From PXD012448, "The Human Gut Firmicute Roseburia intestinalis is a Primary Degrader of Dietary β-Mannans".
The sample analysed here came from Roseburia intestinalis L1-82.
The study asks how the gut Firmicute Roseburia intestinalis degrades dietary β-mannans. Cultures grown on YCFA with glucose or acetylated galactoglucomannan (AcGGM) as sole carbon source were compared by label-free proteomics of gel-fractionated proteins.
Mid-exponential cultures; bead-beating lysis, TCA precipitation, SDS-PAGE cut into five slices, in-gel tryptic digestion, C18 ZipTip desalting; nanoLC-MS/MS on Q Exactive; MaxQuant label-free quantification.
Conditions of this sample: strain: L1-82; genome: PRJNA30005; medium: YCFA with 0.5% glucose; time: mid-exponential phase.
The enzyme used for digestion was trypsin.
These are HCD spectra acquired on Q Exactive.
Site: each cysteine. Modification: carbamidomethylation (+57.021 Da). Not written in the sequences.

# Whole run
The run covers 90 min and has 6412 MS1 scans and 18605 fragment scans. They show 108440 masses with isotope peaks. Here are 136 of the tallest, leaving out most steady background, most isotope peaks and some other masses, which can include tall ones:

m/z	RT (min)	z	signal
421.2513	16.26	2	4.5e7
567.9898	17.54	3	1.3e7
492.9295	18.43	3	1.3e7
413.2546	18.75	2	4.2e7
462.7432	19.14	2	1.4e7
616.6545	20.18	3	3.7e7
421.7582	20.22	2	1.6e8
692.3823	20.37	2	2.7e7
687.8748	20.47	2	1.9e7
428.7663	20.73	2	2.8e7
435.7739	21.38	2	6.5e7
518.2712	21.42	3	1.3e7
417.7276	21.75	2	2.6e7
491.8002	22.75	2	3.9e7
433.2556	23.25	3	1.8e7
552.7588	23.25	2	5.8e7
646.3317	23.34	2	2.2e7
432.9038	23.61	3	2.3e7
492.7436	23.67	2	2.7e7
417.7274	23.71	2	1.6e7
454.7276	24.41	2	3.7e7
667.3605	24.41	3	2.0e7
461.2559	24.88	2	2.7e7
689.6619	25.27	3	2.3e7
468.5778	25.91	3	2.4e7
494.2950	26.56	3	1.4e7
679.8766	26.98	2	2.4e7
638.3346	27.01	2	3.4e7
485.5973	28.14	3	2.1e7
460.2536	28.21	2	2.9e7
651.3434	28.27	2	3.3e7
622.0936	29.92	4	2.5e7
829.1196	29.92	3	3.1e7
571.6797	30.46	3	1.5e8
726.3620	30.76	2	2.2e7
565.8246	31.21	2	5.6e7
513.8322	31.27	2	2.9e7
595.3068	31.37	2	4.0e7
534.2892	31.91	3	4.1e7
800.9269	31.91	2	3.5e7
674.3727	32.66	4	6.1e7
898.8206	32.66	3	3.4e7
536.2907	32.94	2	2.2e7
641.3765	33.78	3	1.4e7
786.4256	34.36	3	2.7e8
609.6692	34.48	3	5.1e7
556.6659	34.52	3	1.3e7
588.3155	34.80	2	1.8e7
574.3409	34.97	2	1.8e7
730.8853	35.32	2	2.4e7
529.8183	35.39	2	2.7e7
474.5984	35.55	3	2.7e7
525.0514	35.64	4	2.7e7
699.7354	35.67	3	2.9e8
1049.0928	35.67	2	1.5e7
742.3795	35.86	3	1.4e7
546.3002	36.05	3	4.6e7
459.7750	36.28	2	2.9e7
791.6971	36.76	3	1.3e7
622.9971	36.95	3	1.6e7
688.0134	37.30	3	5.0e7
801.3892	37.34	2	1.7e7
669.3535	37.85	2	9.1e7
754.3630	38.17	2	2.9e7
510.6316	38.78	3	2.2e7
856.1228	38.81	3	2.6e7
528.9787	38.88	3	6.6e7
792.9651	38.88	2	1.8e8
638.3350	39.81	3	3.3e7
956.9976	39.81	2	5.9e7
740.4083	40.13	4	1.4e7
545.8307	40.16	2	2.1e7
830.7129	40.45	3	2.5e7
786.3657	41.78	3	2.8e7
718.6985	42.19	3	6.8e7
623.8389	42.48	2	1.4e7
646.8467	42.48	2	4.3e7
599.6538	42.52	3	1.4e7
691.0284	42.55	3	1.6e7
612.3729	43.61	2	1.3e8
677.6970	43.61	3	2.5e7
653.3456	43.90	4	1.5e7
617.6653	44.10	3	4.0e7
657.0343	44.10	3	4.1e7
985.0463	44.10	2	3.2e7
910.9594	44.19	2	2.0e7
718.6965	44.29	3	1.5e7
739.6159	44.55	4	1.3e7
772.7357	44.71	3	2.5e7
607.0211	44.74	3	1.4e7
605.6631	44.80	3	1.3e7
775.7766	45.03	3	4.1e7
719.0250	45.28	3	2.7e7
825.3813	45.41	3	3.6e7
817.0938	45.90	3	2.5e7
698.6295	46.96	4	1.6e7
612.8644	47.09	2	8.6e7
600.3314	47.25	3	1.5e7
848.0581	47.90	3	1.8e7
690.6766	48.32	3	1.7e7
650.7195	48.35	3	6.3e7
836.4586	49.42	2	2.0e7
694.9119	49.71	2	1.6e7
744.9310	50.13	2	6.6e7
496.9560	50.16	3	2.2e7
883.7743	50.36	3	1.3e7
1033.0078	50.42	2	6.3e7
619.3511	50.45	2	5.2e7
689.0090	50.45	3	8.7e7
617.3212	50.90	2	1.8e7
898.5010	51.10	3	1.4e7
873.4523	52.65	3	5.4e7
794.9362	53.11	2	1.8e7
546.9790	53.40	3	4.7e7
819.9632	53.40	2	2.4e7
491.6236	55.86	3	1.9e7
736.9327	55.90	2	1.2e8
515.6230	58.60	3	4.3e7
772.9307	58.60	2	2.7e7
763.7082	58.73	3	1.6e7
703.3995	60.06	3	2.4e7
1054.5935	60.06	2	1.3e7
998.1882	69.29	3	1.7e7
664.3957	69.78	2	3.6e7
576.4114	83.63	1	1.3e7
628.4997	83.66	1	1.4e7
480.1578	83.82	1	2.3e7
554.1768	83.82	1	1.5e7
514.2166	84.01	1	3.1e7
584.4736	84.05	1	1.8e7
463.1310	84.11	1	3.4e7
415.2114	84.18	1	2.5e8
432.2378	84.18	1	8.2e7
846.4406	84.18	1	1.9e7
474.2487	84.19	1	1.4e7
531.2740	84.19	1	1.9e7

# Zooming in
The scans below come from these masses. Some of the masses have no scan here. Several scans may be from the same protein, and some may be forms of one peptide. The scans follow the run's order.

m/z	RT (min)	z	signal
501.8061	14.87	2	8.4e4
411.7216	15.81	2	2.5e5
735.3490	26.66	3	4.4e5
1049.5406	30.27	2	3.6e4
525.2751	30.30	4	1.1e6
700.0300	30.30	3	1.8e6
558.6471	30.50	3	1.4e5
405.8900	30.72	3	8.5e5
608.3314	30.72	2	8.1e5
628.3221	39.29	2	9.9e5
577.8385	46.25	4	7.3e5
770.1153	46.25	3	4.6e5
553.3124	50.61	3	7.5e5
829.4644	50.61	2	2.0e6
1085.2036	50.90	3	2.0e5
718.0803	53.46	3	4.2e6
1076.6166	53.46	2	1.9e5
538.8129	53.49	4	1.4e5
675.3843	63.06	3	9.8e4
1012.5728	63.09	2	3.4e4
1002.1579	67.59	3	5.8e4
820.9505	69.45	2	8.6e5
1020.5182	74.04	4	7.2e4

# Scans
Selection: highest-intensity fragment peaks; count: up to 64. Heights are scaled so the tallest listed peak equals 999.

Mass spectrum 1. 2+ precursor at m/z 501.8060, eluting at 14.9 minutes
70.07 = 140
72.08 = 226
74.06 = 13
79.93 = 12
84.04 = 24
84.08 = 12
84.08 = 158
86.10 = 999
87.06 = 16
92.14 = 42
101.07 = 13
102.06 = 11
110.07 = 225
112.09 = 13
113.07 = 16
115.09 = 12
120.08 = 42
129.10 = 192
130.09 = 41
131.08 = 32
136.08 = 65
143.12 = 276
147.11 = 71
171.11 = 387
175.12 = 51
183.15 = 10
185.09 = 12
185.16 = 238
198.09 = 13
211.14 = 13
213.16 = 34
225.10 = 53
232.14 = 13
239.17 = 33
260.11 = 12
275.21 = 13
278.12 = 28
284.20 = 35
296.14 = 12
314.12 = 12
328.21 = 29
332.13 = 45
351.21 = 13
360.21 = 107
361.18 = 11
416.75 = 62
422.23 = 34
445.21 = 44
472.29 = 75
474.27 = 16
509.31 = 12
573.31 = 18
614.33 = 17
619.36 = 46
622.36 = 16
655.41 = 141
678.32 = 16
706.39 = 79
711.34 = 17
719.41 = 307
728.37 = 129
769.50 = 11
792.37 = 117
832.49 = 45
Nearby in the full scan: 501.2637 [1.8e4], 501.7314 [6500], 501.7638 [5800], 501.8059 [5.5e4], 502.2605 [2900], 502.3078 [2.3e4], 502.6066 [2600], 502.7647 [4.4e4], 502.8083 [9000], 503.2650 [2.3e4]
Match: AVIPSM[Oxidation]IKK
Certainty: very strong, 99%
Marked peaks:
| m/z | ion |
|---|---|
| 70.07 | Imm-P |
| 72.08 | Imm-V |
| 84.08 | Imm-K-NH3 |
| 86.10 | Imm-L/I |
| 129.10 | y1-H2O |
| 130.09 | y1-NH3 |
| 143.12 | a2 |
| 147.11 | y1 |
| 171.11 | b2 |
| 183.15 | internal IP-CO |
| 185.09 | internal PS |
| 211.14 | internal IP |
| 275.21 | y2 |
| 284.20 | b3 |
| 314.12 | internal PSM[Oxidation]-H2O |
| 328.21 | y6-CH4SO²⁺ |
| 332.13 | internal PSM[Oxidation] |
| 351.21 | y6-H2O²⁺ |
| 360.21 | y6²⁺ |
| 416.75 | y7²⁺ |
| 445.21 | internal IPSM[Oxidation] |
| 573.31 | internal PSM[Oxidation]IK |
| 622.36 | y5 |
| 655.41 | y6-CH4SO |
| 719.41 | y6 |
| 832.49 | y7 |
Probable co-eluting peptide: VINGM[Oxidation]IEGR (2+), giving y1 175.12, b2 213.16, y2 232.14, y3 361.18, y4 474.27, y6 678.32, y7 792.37

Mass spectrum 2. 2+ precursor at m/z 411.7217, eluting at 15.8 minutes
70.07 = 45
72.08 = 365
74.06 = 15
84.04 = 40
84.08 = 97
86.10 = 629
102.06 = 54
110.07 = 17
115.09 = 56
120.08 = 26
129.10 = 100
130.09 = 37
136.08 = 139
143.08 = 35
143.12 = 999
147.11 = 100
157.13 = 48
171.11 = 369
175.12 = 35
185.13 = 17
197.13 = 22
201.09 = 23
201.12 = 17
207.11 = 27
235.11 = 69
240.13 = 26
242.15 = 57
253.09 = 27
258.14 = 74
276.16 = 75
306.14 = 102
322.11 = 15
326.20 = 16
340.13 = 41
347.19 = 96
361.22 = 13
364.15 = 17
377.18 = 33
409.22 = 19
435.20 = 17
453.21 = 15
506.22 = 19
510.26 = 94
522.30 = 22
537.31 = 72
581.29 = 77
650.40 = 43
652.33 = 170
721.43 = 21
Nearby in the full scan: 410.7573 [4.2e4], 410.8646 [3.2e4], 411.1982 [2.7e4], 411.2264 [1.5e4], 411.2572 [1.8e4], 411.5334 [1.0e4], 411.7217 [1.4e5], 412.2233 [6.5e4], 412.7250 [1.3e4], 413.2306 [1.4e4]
Match: GLAAYAEK
Certainty: very strong, 99%
Marked peaks:
| m/z | ion |
|---|---|
| 84.04 | Imm-E-H2O |
| 84.08 | Imm-K-NH3 |
| 86.10 | Imm-L/I |
| 102.06 | Imm-E |
| 115.09 | internal AA-CO |
| 129.10 | y1-H2O |
| 130.09 | y1-NH3 |
| 136.08 | Imm-Y |
| 143.08 | internal AA |
| 143.12 | a2 |
| 147.11 | y1 |
| 157.13 | internal LA-CO |
| 171.11 | b2 |
| 185.13 | internal LA |
| 201.09 | internal AE |
| 207.11 | internal AY-CO |
| 235.11 | internal AY |
| 242.15 | b3 |
| 258.14 | y2-H2O |
| 276.16 | y2 |
| 306.14 | internal AAY |
| 347.19 | y3 |
| 364.15 | internal YAE |
| 377.18 | internal AAYA |
| 510.26 | y4 |
| 581.29 | y5 |
| 652.33 | y6 |

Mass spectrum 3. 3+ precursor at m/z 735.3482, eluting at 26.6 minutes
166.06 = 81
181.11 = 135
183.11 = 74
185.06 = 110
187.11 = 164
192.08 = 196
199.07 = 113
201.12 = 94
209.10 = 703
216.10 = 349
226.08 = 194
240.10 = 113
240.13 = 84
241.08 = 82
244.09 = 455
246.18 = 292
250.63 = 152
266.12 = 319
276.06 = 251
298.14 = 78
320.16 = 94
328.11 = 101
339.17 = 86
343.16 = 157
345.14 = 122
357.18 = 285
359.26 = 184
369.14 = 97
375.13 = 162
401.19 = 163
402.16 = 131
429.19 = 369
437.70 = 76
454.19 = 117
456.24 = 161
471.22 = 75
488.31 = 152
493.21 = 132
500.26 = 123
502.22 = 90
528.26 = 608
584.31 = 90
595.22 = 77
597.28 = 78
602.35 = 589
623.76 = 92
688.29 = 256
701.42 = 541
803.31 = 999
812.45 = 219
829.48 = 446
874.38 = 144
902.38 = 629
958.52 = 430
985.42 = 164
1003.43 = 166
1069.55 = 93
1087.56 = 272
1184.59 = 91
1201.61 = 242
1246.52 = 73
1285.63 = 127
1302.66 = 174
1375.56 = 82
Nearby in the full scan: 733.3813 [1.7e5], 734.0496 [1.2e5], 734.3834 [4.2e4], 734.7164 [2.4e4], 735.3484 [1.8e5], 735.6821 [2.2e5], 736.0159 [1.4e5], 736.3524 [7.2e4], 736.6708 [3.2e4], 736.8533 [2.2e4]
Match: AHGYVCDVTNEEQVNELVK
Certainty: very strong, 99%
Marked peaks:
| m/z | ion |
|---|---|
| 181.11 | a2 |
| 183.11 | internal VT-H2O |
| 201.12 | internal VT |
| 209.10 | b2 |
| 216.10 | internal TN |
| 226.08 | internal NE-H2O |
| 244.09 | internal NE |
| 246.18 | y2 |
| 266.12 | b3 |
| 276.06 | internal CD |
| 320.16 | internal GYV |
| 339.17 | internal EQV-H2O |
| 343.16 | internal VNE |
| 345.14 | internal TNE |
| 357.18 | internal EQV |
| 359.26 | y3 |
| 375.13 | internal VCD |
| 401.19 | a4 |
| 402.16 | b7²⁺ |
| 429.19 | b4 |
| 456.24 | internal VNEL |
| 471.22 | internal EQVN |
| 488.31 | y4 |
| 493.21 | b9-H2O²⁺ |
| 500.26 | a5 |
| 502.22 | b9²⁺ |
| 528.26 | b5 |
| 602.35 | y5 |
| 623.76 | b11²⁺ |
| 688.29 | b6 |
| 701.42 | y6 |
| 803.31 | b7 |
| 812.45 | y7-NH3 |
| 829.48 | y7 |
| 874.38 | a8 |
| 902.38 | b8 |
| 958.52 | y8 |
| 985.42 | b9-H2O |
| 1003.43 | b9 |
| 1069.55 | y9-H2O |
| 1087.56 | y9 |
| 1184.59 | y10-NH3 |
| 1201.61 | y10 |
| 1246.52 | b11 |
| 1285.63 | y11-NH3 |
| 1302.66 | y11 |
| 1375.56 | b12 |

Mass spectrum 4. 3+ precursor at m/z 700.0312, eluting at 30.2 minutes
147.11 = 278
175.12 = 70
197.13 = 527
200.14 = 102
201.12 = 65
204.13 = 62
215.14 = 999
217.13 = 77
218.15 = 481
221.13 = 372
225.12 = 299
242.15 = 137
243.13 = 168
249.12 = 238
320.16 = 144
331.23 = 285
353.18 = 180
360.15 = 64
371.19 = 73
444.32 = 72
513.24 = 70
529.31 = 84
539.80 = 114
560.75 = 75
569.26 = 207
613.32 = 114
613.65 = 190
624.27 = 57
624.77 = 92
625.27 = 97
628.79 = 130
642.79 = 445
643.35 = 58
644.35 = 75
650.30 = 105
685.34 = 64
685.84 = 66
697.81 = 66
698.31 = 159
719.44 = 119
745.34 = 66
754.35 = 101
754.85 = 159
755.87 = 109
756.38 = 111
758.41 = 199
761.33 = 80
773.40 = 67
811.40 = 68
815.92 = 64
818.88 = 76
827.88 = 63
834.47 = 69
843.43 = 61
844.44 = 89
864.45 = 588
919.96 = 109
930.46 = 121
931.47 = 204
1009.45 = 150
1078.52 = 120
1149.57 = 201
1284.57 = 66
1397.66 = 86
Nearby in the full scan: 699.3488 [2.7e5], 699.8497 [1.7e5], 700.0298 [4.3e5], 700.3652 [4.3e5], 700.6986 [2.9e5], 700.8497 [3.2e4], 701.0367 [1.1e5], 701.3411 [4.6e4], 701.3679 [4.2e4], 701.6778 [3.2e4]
Match: EIQPDGSRHPFDQFIIAK
Certainty: very strong, 99%
Marked peaks:
| m/z | ion |
|---|---|
| 147.11 | y1 |
| 200.14 | y2-H2O |
| 201.12 | y2-NH3 |
| 215.14 | a2 |
| 218.15 | y2 |
| 225.12 | b2-H2O |
| 242.15 | internal IQ |
| 243.13 | b2 |
| 331.23 | y3 |
| 353.18 | b3-H2O |
| 360.15 | internal PFD |
| 371.19 | b3 |
| 444.32 | y4 |
| 513.24 | internal PDGSR |
| 539.80 | y9²⁺ |
| 650.30 | internal PDGSRH |
| 719.44 | y6 |
| 745.34 | b13-H2O²⁺ |
| 754.35 | b13²⁺ |
| 754.85 | b13²⁺ M+1 |
| 758.41 | y13²⁺ |
| 815.92 | y14²⁺ |
| 818.88 | b14-H2O²⁺ |
| 827.88 | b14²⁺ |
| 834.47 | y7 |
| 864.45 | y15²⁺ |
| 919.96 | y16-NH3²⁺ |
Probable co-eluting peptide: TFAFSAENPTGVR (2+), giving y1 175.12, b2 249.12, b3 320.16, y5 529.31, y6 643.35, y8 843.43, y9 930.46

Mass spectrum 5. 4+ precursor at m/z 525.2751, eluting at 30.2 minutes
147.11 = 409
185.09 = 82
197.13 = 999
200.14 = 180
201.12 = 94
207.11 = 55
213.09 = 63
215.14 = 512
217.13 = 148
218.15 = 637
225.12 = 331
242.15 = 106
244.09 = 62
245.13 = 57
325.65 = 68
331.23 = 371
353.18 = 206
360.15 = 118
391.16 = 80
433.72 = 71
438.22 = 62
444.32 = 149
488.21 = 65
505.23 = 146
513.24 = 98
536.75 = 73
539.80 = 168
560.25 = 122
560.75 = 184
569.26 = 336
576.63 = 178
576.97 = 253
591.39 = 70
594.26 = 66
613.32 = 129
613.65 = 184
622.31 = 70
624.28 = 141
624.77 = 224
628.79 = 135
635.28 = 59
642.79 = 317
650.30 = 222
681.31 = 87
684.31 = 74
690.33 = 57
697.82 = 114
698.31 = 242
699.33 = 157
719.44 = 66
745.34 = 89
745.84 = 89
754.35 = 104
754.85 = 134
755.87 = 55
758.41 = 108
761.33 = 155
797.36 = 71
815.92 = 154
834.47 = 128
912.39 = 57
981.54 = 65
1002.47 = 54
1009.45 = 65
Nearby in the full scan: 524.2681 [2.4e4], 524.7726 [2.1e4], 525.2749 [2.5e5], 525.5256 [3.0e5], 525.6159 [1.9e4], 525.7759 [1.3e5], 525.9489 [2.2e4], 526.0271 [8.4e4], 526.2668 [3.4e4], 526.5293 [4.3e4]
Same neutral mass as scan 4, in a different charge state and at about the same time. The peaks in common include scan 4's y2, y3, y4, y6, y7, y9²⁺, y13²⁺ and y14²⁺.
Match: EIQPDGSRHPFDQFIIAK
Certainty: very strong, 99%
Marked peaks:
| m/z | ion |
|---|---|
| 147.11 | y1 |
| 185.09 | internal PD-CO |
| 200.14 | y2-H2O |
| 201.12 | y2-NH3 |
| 213.09 | internal PD |
| 215.14 | a2 |
| 217.13 | internal PF-CO |
| 218.15 | y2 |
| 225.12 | b2-H2O |
| 242.15 | internal IQ |
| 244.09 | internal DQ |
| 245.13 | internal PF |
| 331.23 | y3 |
| 353.18 | b3-H2O |
| 360.15 | internal PFD |
| 391.16 | internal FDQ |
| 438.22 | internal GSRH |
| 444.32 | y4 |
| 488.21 | internal PFDQ |
| 513.24 | internal PDGSR |
| 539.80 | y9²⁺ |
| 576.63 | y15³⁺ |
| 576.97 | y15³⁺ M+1 |
| 591.39 | y5 |
| 635.28 | internal PFDQF |
| 650.30 | internal PDGSRH |
| 681.31 | b12-H2O²⁺ |
| 719.44 | y6 |
| 745.34 | b13-H2O²⁺ |
| 745.84 | b13-H2O²⁺ M+1 |
| 754.35 | b13²⁺ |
| 754.85 | b13²⁺ M+1 |
| 758.41 | y13²⁺ |
| 815.92 | y14²⁺ |
| 834.47 | y7 |
| 981.54 | y8 |
| 1002.47 | b9-H2O |

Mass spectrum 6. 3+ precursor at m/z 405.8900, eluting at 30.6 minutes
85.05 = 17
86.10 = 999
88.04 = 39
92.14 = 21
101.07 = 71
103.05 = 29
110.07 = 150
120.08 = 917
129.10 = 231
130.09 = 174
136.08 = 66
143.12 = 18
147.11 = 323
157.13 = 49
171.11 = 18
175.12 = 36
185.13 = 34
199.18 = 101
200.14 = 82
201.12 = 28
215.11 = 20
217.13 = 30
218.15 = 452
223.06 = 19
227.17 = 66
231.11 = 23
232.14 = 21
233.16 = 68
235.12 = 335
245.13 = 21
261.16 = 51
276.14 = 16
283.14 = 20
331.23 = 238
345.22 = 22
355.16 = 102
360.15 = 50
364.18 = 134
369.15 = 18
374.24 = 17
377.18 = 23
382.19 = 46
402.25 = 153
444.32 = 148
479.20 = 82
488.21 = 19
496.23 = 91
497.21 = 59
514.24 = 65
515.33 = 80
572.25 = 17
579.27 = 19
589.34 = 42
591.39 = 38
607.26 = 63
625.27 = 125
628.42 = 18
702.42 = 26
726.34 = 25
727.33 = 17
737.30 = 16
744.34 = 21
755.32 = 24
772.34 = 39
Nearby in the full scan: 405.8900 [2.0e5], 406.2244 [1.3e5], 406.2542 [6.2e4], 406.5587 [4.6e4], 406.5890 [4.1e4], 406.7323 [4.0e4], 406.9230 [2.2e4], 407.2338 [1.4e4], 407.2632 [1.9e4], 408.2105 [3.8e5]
Compared with scan 5, this peptide measures about 882.42 Da lighter. Shared peaks include scan 5's y1, y2, y3, y4 and y5.
Match: HPFDQFIIAK
Certainty: very strong, 99%
Marked peaks:
| m/z | ion |
|---|---|
| 86.10 | Imm-L/I |
| 88.04 | Imm-D |
| 101.07 | Imm-Q |
| 110.07 | Imm-H |
| 120.08 | Imm-F |
| 129.10 | y1-H2O |
| 130.09 | y1-NH3 |
| 147.11 | y1 |
| 157.13 | internal IA-CO |
| 185.13 | internal IA |
| 199.18 | internal II-CO |
| 200.14 | y2-H2O |
| 201.12 | y2-NH3 |
| 217.13 | internal PF-CO |
| 218.15 | y2 |
| 227.17 | internal II |
| 233.16 | internal FI-CO |
| 235.12 | b2 |
| 245.13 | internal PF |
| 261.16 | internal FI |
| 331.23 | y3 |
| 360.15 | internal PFD |
| 364.18 | b3-H2O |
| 374.24 | internal FII |
| 382.19 | b3 |
| 444.32 | y4 |
| 479.20 | b4-H2O |
| 488.21 | internal PFDQ |
| 497.21 | b4 |
| 591.39 | y5 |
| 607.26 | b5-H2O |
| 625.27 | b5 |
| 702.42 | y6-NH3 |
| 744.34 | a6 |
| 755.32 | b6-NH3 |
| 772.34 | b6 |

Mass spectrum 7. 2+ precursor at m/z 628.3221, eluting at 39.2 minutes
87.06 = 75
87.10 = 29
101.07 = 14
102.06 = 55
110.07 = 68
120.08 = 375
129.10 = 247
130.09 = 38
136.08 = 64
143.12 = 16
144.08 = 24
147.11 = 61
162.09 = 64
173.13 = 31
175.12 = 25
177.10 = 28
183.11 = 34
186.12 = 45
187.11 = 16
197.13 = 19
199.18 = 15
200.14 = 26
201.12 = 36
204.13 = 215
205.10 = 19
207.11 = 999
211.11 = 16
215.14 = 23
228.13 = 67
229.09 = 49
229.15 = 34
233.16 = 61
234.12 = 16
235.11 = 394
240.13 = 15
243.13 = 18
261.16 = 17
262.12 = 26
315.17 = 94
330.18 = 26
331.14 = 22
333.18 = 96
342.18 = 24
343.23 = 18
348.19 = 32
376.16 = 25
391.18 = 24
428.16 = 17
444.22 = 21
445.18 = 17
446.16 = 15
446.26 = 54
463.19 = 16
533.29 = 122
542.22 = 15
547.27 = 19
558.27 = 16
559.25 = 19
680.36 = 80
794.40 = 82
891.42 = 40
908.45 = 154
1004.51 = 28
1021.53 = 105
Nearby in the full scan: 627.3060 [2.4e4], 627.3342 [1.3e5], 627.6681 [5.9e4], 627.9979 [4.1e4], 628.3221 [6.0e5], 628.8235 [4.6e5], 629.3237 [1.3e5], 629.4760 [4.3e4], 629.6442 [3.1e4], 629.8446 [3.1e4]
Match: SFLNNFSLEGK
Certainty: very strong, 99%
Marked peaks:
| m/z | ion |
|---|---|
| 87.06 | Imm-N |
| 102.06 | Imm-E |
| 120.08 | Imm-F |
| 129.10 | y1-H2O |
| 130.09 | y1-NH3 |
| 147.11 | y1 |
| 173.13 | internal SL-CO |
| 183.11 | internal SL-H2O |
| 186.12 | y2-H2O |
| 187.11 | y2-NH3 |
| 200.14 | internal LN-CO |
| 201.12 | internal SL |
| 204.13 | y2 |
| 207.11 | a2 |
| 215.14 | internal LE-CO |
| 228.13 | internal LN |
| 229.09 | internal NN |
| 233.16 | internal FL-CO |
| 234.12 | internal NF-CO |
| 235.11 | b2 |
| 243.13 | internal LE |
| 261.16 | internal FL |
| 262.12 | internal NF |
| 315.17 | y3-H2O |
| 330.18 | b3-H2O |
| 333.18 | y3 |
| 342.18 | internal LNN |
| 348.19 | b3 |
| 376.16 | internal NNF |
| 444.22 | b4-H2O |
| 446.26 | y4 |
| 463.19 | internal NNFS |
| 533.29 | y5 |
| 558.27 | b5-H2O |
| 559.25 | b5-NH3 |
| 680.36 | y6 |
| 794.40 | y7 |
| 891.42 | y8-NH3 |
| 908.45 | y8 |
| 1004.51 | y9-NH3 |
| 1021.53 | y9 |

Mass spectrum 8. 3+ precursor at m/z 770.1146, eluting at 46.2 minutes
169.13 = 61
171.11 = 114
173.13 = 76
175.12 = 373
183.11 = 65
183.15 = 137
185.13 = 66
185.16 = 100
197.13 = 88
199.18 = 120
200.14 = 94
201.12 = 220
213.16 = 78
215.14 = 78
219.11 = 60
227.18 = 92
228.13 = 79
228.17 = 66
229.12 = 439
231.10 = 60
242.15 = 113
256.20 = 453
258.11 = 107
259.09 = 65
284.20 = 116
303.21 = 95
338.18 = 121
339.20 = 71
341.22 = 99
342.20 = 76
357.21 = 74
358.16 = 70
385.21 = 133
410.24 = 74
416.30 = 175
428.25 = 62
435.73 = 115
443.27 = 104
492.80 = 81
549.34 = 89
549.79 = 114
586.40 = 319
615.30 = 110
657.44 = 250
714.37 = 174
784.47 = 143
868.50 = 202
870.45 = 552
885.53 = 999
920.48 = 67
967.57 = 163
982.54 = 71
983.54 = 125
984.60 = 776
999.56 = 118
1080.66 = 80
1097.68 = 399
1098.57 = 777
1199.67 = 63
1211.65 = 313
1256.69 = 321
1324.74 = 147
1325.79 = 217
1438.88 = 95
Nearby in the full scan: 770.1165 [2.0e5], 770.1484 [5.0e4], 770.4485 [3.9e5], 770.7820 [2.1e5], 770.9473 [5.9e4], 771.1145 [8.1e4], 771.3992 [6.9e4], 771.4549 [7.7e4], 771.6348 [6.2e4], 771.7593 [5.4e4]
Match: KVEEEVGVIDILVNNAGIIKR
Certainty: very strong, 99%
Marked peaks:
| m/z | ion |
|---|---|
| 171.11 | internal GI |
| 175.12 | y1 |
| 185.16 | internal VI-CO |
| 199.18 | internal IL-CO |
| 200.14 | y3-NH3²⁺ |
| 201.12 | internal VE-CO |
| 213.16 | internal VI |
| 227.18 | internal IL |
| 228.17 | b2 |
| 229.12 | internal VE |
| 231.10 | internal EE-CO |
| 242.15 | internal AGI |
| 259.09 | internal EE |
| 284.20 | internal GII |
| 303.21 | y2 |
| 339.20 | b3-H2O |
| 342.20 | internal IDI |
| 357.21 | b3 |
| 358.16 | internal VEE |
| 385.21 | internal EVGV |
| 416.30 | y3 |
| 435.73 | b8²⁺ |
| 443.27 | y8²⁺ |
| 492.80 | y9²⁺ |
| 549.34 | y10²⁺ |
| 549.79 | b10²⁺ |
| 586.40 | y5 |
| 615.30 | b5 |
| 657.44 | y6 |
| 714.37 | b6 |
| 868.50 | y8-NH3 |
| 870.45 | b8 |
| 885.53 | y8 |
| 967.57 | y9-NH3 |
| 983.54 | b9 |
| 984.60 | y9 |
| 1080.66 | y10-NH3 |
| 1097.68 | y10 |
| 1098.57 | b10 |
| 1211.65 | b11 |
| 1324.74 | b12 |
| 1325.79 | y12 |
| 1438.88 | y13 |

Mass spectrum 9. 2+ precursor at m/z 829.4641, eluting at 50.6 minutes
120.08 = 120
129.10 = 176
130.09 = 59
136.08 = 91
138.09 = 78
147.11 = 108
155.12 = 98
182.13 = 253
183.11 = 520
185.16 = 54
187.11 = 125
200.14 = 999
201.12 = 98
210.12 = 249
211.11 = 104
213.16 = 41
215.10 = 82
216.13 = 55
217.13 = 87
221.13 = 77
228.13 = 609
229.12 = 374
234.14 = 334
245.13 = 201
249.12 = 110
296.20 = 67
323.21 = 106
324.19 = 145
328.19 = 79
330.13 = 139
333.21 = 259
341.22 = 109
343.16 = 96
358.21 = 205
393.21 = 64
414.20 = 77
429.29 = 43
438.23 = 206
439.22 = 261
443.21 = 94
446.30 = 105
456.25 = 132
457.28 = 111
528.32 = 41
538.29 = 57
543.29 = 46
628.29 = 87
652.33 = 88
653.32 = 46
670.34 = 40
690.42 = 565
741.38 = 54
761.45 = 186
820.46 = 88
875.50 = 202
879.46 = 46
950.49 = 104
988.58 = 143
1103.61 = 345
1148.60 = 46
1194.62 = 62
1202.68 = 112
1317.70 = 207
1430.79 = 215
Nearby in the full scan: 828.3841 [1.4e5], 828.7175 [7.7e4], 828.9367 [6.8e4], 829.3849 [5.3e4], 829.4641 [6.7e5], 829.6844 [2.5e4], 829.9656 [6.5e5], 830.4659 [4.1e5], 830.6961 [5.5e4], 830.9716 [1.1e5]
Match: QVIDVDLNAPFIVSK
Certainty: very strong, 99%
Marked peaks:
| m/z | ion |
|---|---|
| 120.08 | Imm-F |
| 129.10 | y1-H2O |
| 130.09 | y1-NH3 |
| 147.11 | y1 |
| 185.16 | internal VI-CO |
| 187.11 | internal VS |
| 200.14 | a2 |
| 201.12 | internal ID-CO |
| 210.12 | b2-H2O |
| 211.11 | b2-NH3 |
| 213.16 | internal VI |
| 215.10 | internal DV |
| 216.13 | y2-H2O |
| 217.13 | internal PF-CO |
| 228.13 | b2 |
| 229.12 | internal ID |
| 234.14 | y2 |
| 245.13 | internal PF |
| 323.21 | b3-H2O |
| 324.19 | b3-NH3 |
| 328.19 | internal VID |
| 330.13 | internal DVD |
| 333.21 | y3 |
| 341.22 | b3 |
| 343.16 | internal DLN |
| 358.21 | internal PFI |
| 414.20 | internal DLNA |
| 438.23 | b4-H2O |
| 439.22 | b4-NH3 |
| 443.21 | internal IDVD |
| 446.30 | y4 |
| 456.25 | b4 |
| 457.28 | internal PFIV |
| 538.29 | b5-NH3 |
| 652.33 | b6-H2O |
| 653.32 | b6-NH3 |
| 670.34 | b6 |
| 690.42 | y6 |
| 761.45 | y7 |
| 820.46 | precursor-H2O²⁺ |
| 875.50 | y8 |
| 879.46 | b8-H2O |
| 950.49 | b9-H2O |
| 988.58 | y9 |
| 1103.61 | y10 |
| 1194.62 | b11-H2O |
| 1202.68 | y11 |
| 1317.70 | y12 |
| 1430.79 | y13 |

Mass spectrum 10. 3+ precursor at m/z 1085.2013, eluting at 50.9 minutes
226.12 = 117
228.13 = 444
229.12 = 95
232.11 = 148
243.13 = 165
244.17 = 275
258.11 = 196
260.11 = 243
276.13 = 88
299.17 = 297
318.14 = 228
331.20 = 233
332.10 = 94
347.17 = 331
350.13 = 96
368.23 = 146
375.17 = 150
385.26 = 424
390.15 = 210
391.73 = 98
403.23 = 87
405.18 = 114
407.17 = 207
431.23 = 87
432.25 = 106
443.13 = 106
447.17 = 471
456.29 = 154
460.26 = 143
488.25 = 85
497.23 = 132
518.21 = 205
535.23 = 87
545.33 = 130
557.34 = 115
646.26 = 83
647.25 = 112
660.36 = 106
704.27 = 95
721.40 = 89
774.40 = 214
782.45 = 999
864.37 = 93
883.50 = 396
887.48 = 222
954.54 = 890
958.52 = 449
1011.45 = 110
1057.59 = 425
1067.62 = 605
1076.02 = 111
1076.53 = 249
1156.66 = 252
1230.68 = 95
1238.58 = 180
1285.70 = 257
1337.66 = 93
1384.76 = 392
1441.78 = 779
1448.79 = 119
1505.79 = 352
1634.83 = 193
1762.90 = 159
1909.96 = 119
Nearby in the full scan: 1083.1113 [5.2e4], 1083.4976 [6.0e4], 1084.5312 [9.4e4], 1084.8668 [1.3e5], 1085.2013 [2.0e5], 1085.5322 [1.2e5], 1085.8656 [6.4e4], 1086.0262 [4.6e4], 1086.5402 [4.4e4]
Match: NIASEYGEFNIQCNGIGPGYIATPQTAPLR selected as M+2
Certainty: weak, 55%
Next best: NIASEYGEFNIQCN[Deamidated]GIGPGYIATPQTAPLR selected as M+1 [weak, 40%]
Either deamidation, or the instrument picked a heavier isotope.
Marked peaks (first sequence):
| m/z | ion |
|---|---|
| 226.12 | internal PQ |
| 228.13 | b2 |
| 299.17 | b3 |
| 318.14 | internal PGY |
| 332.10 | internal CNG |
| 350.13 | internal EYG |
| 368.23 | y3-NH3 |
| 375.17 | internal GPGY |
| 385.26 | y3 |
| 391.73 | y7²⁺ |
| 431.23 | internal PGYI |
| 456.29 | y4 |
| 497.23 | b5-H2O |
| 557.34 | y5 |
| 721.40 | y14²⁺ |
| 782.45 | y7 |
| 864.37 | b8 |
| 883.50 | y8 |
| 954.54 | y9 |
| 1067.62 | y10 |
| 1230.68 | y11 |
| 1384.76 | y13 |
| 1441.78 | y14 |

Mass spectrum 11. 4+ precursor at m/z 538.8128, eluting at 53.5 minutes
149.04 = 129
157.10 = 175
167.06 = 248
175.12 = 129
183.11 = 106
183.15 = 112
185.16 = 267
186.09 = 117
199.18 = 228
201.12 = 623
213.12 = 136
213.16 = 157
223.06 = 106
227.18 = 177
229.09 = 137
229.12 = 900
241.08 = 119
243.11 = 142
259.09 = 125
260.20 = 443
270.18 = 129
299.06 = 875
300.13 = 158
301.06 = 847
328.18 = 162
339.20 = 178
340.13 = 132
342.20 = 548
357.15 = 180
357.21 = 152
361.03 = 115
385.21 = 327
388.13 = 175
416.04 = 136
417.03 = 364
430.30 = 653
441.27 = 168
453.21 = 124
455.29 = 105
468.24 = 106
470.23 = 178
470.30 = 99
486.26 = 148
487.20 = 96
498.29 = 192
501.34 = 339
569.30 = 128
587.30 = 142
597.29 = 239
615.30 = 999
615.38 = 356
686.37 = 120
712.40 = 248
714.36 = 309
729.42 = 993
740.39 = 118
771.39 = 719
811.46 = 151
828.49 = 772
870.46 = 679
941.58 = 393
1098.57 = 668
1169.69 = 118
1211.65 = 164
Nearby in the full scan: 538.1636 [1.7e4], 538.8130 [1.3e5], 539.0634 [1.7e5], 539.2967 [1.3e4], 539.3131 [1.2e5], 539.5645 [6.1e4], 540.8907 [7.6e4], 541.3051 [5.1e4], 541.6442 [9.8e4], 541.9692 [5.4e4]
Compared with scan 8, the neutral mass is about 156.10 Da lighter. Shared peaks include scan 8's b3, b5, b6, b8, b10 and b11. Shifted by that mass: that scan's y3 to 260.20 (y2 here), y5 to 430.30 (y4 here), y6 to 501.34 (y5 here), y8 to 729.42 (y7 here), y9 to 828.49 (y8 here).
Match: KVEEEVGVIDILVNNAGIIK
Certainty: very strong, 99%
Marked peaks:
| m/z | ion |
|---|---|
| 157.10 | internal VG |
| 185.16 | internal VI-CO |
| 186.09 | internal NA |
| 199.18 | internal IL-CO |
| 201.12 | internal VE-CO |
| 213.16 | internal VI |
| 227.18 | internal IL |
| 229.09 | internal NN |
| 229.12 | internal VE |
| 241.08 | internal EE-H2O |
| 243.11 | internal NAG |
| 259.09 | internal EE |
| 260.20 | y2 |
| 270.18 | internal GVI |
| 300.13 | internal NNA |
| 328.18 | internal VID |
| 339.20 | b3-H2O |
| 342.20 | internal IDI |
| 357.15 | internal NNAG |
| 357.21 | b3 |
| 385.21 | internal EVGV |
| 388.13 | internal EEE |
| 430.30 | y4 |
| 441.27 | internal VIDI |
| 455.29 | internal IDIL |
| 468.24 | b4-H2O |
| 486.26 | b4 |
| 487.20 | internal VEEE |
| 501.34 | y5 |
| 587.30 | a5 |
| 597.29 | b5-H2O |
| 615.30 | b5 |
| 615.38 | y6 |
| 686.37 | a6 |
| 714.36 | b6 |
| 729.42 | y7 |
| 771.39 | b7 |
| 811.46 | y8-NH3 |
| 828.49 | y8 |
| 870.46 | b8 |
| 941.58 | y9 |
| 1098.57 | b10 |
| 1169.69 | y11 |
| 1211.65 | b11 |

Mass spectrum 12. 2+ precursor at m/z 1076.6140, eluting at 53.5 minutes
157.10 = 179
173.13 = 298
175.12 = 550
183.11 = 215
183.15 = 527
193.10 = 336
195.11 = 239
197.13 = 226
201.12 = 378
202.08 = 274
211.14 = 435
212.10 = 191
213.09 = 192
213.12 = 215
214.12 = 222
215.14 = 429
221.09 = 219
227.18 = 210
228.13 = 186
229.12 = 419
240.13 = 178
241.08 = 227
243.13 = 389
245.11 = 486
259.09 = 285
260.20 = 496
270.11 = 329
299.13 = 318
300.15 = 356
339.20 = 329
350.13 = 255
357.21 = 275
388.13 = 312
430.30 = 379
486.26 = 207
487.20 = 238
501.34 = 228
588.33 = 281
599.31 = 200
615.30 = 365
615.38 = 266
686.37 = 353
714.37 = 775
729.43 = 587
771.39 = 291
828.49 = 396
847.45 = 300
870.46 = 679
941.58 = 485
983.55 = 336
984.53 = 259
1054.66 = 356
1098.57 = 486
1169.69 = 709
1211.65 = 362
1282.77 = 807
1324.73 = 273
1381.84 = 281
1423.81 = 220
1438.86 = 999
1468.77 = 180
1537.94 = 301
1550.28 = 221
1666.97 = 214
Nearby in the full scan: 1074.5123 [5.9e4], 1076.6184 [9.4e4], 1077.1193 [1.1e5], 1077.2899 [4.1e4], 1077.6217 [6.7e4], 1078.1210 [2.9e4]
Same neutral mass as scan 11, at another charge and at about the same time. The peaks in common include that scan's y2, y4, y5, y6, y7, y8, y9 and y11.
Match: KVEEEVGVIDILVNNAGIIK
Certainty: very strong, 99%
Marked peaks:
| m/z | ion |
|---|---|
| 157.10 | internal VG |
| 201.12 | internal VE-CO |
| 211.14 | b2-NH3 |
| 214.12 | internal VN |
| 227.18 | internal IL |
| 229.12 | internal VE |
| 241.08 | internal EE-H2O |
| 259.09 | internal EE |
| 260.20 | y2 |
| 339.20 | b3-H2O |
| 357.21 | b3 |
| 388.13 | internal EEE |
| 430.30 | y4 |
| 486.26 | b4 |
| 487.20 | internal VEEE |
| 501.34 | y5 |
| 615.30 | b5 |
| 615.38 | y6 |
| 686.37 | a6 |
| 714.37 | b6 |
| 729.43 | y7 |
| 771.39 | b7 |
| 828.49 | y8 |
| 870.46 | b8 |
| 941.58 | y9 |
| 983.55 | b9 |
| 1054.66 | y10 |
| 1098.57 | b10 |
| 1169.69 | y11 |
| 1211.65 | b11 |
| 1282.77 | y12 |
| 1324.73 | b12 |
| 1381.84 | y13 |
| 1423.81 | b13 |
| 1438.86 | y14 |
| 1537.94 | y15 |
| 1666.97 | y16 |

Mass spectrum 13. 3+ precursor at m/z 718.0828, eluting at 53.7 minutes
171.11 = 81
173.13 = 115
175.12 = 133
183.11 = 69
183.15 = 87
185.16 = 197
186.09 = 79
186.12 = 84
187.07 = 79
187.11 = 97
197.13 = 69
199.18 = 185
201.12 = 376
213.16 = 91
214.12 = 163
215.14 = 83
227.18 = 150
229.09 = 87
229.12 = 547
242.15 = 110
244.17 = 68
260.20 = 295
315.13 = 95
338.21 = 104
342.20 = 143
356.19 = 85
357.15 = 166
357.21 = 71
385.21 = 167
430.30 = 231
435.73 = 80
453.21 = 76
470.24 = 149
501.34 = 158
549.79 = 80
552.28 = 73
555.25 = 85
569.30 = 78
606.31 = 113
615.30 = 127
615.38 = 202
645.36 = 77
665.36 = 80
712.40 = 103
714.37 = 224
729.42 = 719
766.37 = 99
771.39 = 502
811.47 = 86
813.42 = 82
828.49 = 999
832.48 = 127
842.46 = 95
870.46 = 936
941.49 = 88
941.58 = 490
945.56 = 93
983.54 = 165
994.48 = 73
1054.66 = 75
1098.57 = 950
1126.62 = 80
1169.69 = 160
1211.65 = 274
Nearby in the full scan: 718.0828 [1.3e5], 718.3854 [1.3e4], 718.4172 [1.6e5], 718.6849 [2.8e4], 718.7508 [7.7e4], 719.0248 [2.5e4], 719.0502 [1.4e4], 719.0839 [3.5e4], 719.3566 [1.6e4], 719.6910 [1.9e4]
Same neutral mass as scan 11, at another charge and at about the same time. Recurring here: that scan's y2, y4, y5, y6, y7, y8, y9 and y11.
Match: KVEEEVGVIDILVNNAGIIK
Certainty: very strong, 99%
Marked peaks:
| m/z | ion |
|---|---|
| 171.11 | internal GI |
| 185.16 | internal VI-CO |
| 186.09 | internal NA |
| 186.12 | internal VN-CO |
| 199.18 | internal IL-CO |
| 201.12 | internal VE-CO |
| 213.16 | internal VI |
| 214.12 | internal VN |
| 227.18 | internal IL |
| 229.09 | internal NN |
| 229.12 | internal VE |
| 242.15 | internal AGI |
| 260.20 | y2 |
| 342.20 | internal IDI |
| 356.19 | internal NAGI |
| 357.15 | internal NNAG |
| 357.21 | b3 |
| 385.21 | internal EVGV |
| 430.30 | y4 |
| 435.73 | b8²⁺ |
| 501.34 | y5 |
| 549.79 | b10²⁺ |
| 615.30 | b5 |
| 615.38 | y6 |
| 712.40 | b13²⁺ |
| 714.37 | b6 |
| 729.42 | y7 |
| 771.39 | b7 |
| 811.47 | y8-NH3 |
| 828.49 | y8 |
| 842.46 | a8 |
| 870.46 | b8 |
| 941.58 | y9 |
| 983.54 | b9 |
| 1054.66 | y10 |
| 1098.57 | b10 |
| 1169.69 | y11 |
| 1211.65 | b11 |

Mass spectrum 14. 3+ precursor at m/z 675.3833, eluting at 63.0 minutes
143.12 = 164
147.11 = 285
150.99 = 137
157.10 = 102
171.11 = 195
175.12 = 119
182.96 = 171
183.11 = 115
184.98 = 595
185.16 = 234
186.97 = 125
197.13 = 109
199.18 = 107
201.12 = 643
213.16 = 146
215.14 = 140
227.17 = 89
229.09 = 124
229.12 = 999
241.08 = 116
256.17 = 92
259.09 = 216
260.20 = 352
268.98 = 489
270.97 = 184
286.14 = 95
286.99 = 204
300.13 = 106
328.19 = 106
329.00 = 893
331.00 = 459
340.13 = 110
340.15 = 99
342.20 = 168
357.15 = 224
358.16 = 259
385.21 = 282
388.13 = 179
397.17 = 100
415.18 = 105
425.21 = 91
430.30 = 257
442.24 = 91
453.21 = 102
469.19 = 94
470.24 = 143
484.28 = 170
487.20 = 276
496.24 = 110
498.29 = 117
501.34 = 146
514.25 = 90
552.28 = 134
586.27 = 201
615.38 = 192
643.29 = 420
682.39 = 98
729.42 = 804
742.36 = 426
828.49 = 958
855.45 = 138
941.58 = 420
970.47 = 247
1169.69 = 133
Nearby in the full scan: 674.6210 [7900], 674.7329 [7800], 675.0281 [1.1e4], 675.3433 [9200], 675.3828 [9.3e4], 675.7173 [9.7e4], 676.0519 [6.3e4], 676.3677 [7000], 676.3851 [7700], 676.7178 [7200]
Relative to scan 12, the neutral mass is about 128.09 Da lighter. Shared peaks include that scan's y2, y4, y5, y6, y7, y8, y9 and y11. Moved by the same mass: scan 12's b5 to 487.20 (b4 here), b6 to 586.27 (b5 here), b7 to 643.29 (b6 here), b8 to 742.36 (b7 here), b9 to 855.45 (b8 here).
Match: VEEEVGVIDILVNNAGIIK
Certainty: very strong, 99%
Marked peaks:
| m/z | ion |
|---|---|
| 143.12 | internal GI-CO |
| 147.11 | y1 |
| 157.10 | internal VG |
| 171.11 | internal GI |
| 185.16 | internal VI-CO |
| 199.18 | internal IL-CO |
| 201.12 | a2 |
| 213.16 | internal VI |
| 227.17 | internal IL |
| 229.09 | internal NN |
| 229.12 | b2 |
| 241.08 | internal EE-H2O |
| 256.17 | internal VGV |
| 259.09 | internal EE |
| 260.20 | y2 |
| 286.14 | internal EVG |
| 300.13 | internal NNA |
| 328.19 | internal VID |
| 340.15 | b3-H2O |
| 342.20 | internal IDI |
| 357.15 | internal NNAG |
| 358.16 | b3 |
| 385.21 | internal EVGV |
| 388.13 | internal EEE |
| 415.18 | internal EEVG |
| 430.30 | y4 |
| 469.19 | b4-H2O |
| 487.20 | b4 |
| 501.34 | y5 |
| 586.27 | b5 |
| 615.38 | y6 |
| 643.29 | b6 |
| 729.42 | y7 |
| 742.36 | b7 |
| 828.49 | y8 |
| 855.45 | b8 |
| 941.58 | y9 |
| 970.47 | b9 |
| 1169.69 | y11 |

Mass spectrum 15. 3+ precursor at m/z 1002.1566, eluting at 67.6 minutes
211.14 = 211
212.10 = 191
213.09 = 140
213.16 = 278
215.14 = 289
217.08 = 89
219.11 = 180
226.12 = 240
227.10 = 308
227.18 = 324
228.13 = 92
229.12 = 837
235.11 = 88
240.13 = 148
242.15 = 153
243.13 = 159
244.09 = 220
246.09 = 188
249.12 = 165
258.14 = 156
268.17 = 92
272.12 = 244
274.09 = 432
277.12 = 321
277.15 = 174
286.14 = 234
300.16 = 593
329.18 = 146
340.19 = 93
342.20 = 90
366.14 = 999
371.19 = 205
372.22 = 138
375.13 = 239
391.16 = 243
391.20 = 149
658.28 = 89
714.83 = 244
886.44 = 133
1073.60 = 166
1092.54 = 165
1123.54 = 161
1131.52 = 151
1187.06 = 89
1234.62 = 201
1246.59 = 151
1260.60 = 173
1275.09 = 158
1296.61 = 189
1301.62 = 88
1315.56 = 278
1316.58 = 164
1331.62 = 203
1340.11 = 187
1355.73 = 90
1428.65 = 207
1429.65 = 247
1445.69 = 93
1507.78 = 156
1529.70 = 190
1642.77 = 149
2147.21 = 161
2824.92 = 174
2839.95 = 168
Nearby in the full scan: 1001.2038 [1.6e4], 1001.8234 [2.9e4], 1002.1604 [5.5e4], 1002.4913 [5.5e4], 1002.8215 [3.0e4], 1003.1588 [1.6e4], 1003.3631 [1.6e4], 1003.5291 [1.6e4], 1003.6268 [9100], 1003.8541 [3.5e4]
Match: no peptide assigned

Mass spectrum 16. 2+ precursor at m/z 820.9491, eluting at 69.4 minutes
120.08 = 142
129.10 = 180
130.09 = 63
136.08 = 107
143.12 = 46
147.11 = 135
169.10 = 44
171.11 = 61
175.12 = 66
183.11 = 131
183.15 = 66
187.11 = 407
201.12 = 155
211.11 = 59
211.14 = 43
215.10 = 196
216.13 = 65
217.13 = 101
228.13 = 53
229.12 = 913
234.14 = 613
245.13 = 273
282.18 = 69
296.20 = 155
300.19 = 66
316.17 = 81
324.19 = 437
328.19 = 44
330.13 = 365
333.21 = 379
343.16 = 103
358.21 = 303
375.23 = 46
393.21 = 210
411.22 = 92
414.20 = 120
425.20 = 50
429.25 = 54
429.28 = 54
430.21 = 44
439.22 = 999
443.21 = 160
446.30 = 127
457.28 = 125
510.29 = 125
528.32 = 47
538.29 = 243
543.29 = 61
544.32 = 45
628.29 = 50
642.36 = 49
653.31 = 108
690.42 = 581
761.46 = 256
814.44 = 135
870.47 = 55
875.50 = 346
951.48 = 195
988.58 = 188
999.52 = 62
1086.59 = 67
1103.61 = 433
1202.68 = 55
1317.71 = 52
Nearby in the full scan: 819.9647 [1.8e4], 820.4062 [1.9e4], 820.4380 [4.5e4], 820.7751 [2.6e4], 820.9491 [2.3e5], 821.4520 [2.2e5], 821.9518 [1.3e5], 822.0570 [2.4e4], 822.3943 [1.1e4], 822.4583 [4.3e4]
Against scan 9, this peptide measures about 17.03 Da lighter. Shared peaks include that scan's y4, y6, y7, y8, y9, y10, y11 and y12. Shifted by that mass: that scan's b2 to 211.11, b3 to 324.19, b4 to 439.22, b6 to 653.31.
Match: [Gln->pyro-Glu]-QVIDVDLNAPFIVSK
Certainty: very strong, 99%
Marked peaks:
| m/z | ion |
|---|---|
| 120.08 | Imm-F |
| 129.10 | y1-H2O |
| 130.09 | y1-NH3 |
| 147.11 | y1 |
| 169.10 | internal AP |
| 183.11 | a2 |
| 187.11 | internal VS |
| 201.12 | internal ID-CO |
| 211.11 | b2 |
| 215.10 | internal DV |
| 216.13 | y2-H2O |
| 217.13 | internal PF-CO |
| 228.13 | internal LN |
| 229.12 | internal ID |
| 234.14 | y2 |
| 245.13 | internal PF |
| 282.18 | internal IVS-H2O |
| 296.20 | a3 |
| 300.19 | internal IVS |
| 316.17 | internal APF |
| 324.19 | b3 |
| 328.19 | internal VID |
| 330.13 | internal DVD |
| 333.21 | y3 |
| 343.16 | internal DLN |
| 358.21 | internal PFI |
| 411.22 | a4 |
| 414.20 | internal DLNA |
| 429.25 | y8-H2O²⁺ |
| 430.21 | internal NAPF |
| 439.22 | b4 |
| 443.21 | internal IDVD |
| 446.30 | y4 |
| 457.28 | internal PFIV |
| 510.29 | a5 |
| 538.29 | b5 |
| 544.32 | internal PFIVS |
| 653.31 | b6 |
| 690.42 | y6 |
| 761.46 | y7 |
| 875.50 | y8 |
| 951.48 | b9 |
| 988.58 | y9 |
| 1086.59 | y10-NH3 |
| 1103.61 | y10 |
| 1202.68 | y11 |
| 1317.71 | y12 |

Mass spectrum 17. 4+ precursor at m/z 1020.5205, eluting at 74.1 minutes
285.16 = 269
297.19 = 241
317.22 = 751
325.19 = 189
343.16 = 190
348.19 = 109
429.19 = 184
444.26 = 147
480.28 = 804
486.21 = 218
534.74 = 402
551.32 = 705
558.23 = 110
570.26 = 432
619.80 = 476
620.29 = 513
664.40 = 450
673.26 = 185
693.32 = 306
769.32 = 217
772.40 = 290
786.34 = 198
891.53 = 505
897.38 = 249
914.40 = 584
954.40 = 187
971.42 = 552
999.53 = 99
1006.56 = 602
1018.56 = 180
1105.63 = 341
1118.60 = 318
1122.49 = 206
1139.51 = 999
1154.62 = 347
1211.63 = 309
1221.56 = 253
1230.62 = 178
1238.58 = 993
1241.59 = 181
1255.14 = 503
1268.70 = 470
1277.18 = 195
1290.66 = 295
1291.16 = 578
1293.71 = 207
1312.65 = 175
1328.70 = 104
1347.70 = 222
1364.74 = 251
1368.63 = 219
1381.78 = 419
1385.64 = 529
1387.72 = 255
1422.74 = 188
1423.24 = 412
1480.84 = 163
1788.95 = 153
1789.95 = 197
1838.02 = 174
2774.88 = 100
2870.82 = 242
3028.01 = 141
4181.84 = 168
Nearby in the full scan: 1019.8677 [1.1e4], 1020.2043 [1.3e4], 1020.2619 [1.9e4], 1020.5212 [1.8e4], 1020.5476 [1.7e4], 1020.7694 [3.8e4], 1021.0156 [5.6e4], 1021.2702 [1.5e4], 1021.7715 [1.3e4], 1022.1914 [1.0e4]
Match: WGNAEDLQGPAVFLASDASNFVNGHVLYVDGGILAYIGK selected as M+1
Certainty: very strong, 98%
Marked peaks:
| m/z | ion |
|---|---|
| 317.22 | y3 |
| 325.19 | internal GPAV |
| 343.16 | internal DGGI |
| 348.19 | internal LAY |
| 429.19 | b4 |
| 480.28 | y4 |
| 551.32 | y5 |
| 558.23 | b5 |
| 664.40 | y6 |
| 673.26 | b6 |
| 769.32 | b7-NH3 |
| 786.34 | b7 |
| 891.53 | y9 |
| 897.38 | b8-NH3 |
| 914.40 | b8 |
| 954.40 | b9-NH3 |
| 971.42 | b9 |
| 1006.56 | y10 |
| 1105.63 | y11 |
| 1118.60 | y21²⁺ |
| 1122.49 | b11-NH3 |
| 1139.51 | b11 |
| 1211.63 | y23²⁺ |
| 1221.56 | b12-NH3 |
| 1238.58 | b12 |
| 1255.14 | y24²⁺ |
| 1268.70 | y12 |
| 1290.66 | y25²⁺ |
| 1291.16 | y25²⁺ M+1 |
| 1364.74 | y13-NH3 |
| 1368.63 | b13-NH3 |
| 1381.78 | y13 |
| 1385.64 | b13 |
| 1480.84 | y14 |
| 1788.95 | y17 |
| 1789.95 | y17 M+1 |

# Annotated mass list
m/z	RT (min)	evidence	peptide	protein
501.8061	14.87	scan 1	AVIPSM[Oxidation]IKK	gno
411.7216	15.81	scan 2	GLAAYAEK	gno
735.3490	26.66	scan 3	AHGYVCDVTNEEQVNELVK	gno
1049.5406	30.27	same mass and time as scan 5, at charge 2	EIQPDGSRHPFDQFIIAK	gno
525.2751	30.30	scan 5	EIQPDGSRHPFDQFIIAK	gno
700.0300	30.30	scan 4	EIQPDGSRHPFDQFIIAK	gno
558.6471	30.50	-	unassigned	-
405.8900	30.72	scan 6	HPFDQFIIAK	gno
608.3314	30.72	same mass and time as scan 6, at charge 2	HPFDQFIIAK	gno
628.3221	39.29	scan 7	SFLNNFSLEGK	gno
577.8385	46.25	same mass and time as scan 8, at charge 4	KVEEEVGVIDILVNNAGIIKR	gno
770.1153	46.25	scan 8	KVEEEVGVIDILVNNAGIIKR	gno
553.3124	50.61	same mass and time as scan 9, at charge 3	QVIDVDLNAPFIVSK	gno
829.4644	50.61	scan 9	QVIDVDLNAPFIVSK	gno
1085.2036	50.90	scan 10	NIASEYGEFNIQCNGIGPGYIATPQTAPLR selected as M+2 (uncertain)	gno
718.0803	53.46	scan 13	KVEEEVGVIDILVNNAGIIK	gno
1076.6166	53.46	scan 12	KVEEEVGVIDILVNNAGIIK	gno
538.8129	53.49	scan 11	KVEEEVGVIDILVNNAGIIK	gno
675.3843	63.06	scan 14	VEEEVGVIDILVNNAGIIK	gno
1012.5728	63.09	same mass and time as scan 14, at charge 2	VEEEVGVIDILVNNAGIIK	gno
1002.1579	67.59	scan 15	unassigned	-
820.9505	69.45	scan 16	[Gln->pyro-Glu]-QVIDVDLNAPFIVSK	gno
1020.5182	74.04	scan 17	WGNAEDLQGPAVFLASDASNFVNGHVLYVDGGILAYIGK selected as M+1	gno

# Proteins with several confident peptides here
- Scans 1, 2, 3, 4, 5, 6, 7, 8, 9, 10, 11, 12, 13, 14, 16 and 17: 12 peptides of Gluconate 5-dehydrogenase (gno, C7G7L0). These scans cover residues 2-12, 51-58, 62-101, 114-137, 173-220 and 226-264 of its 267 residues.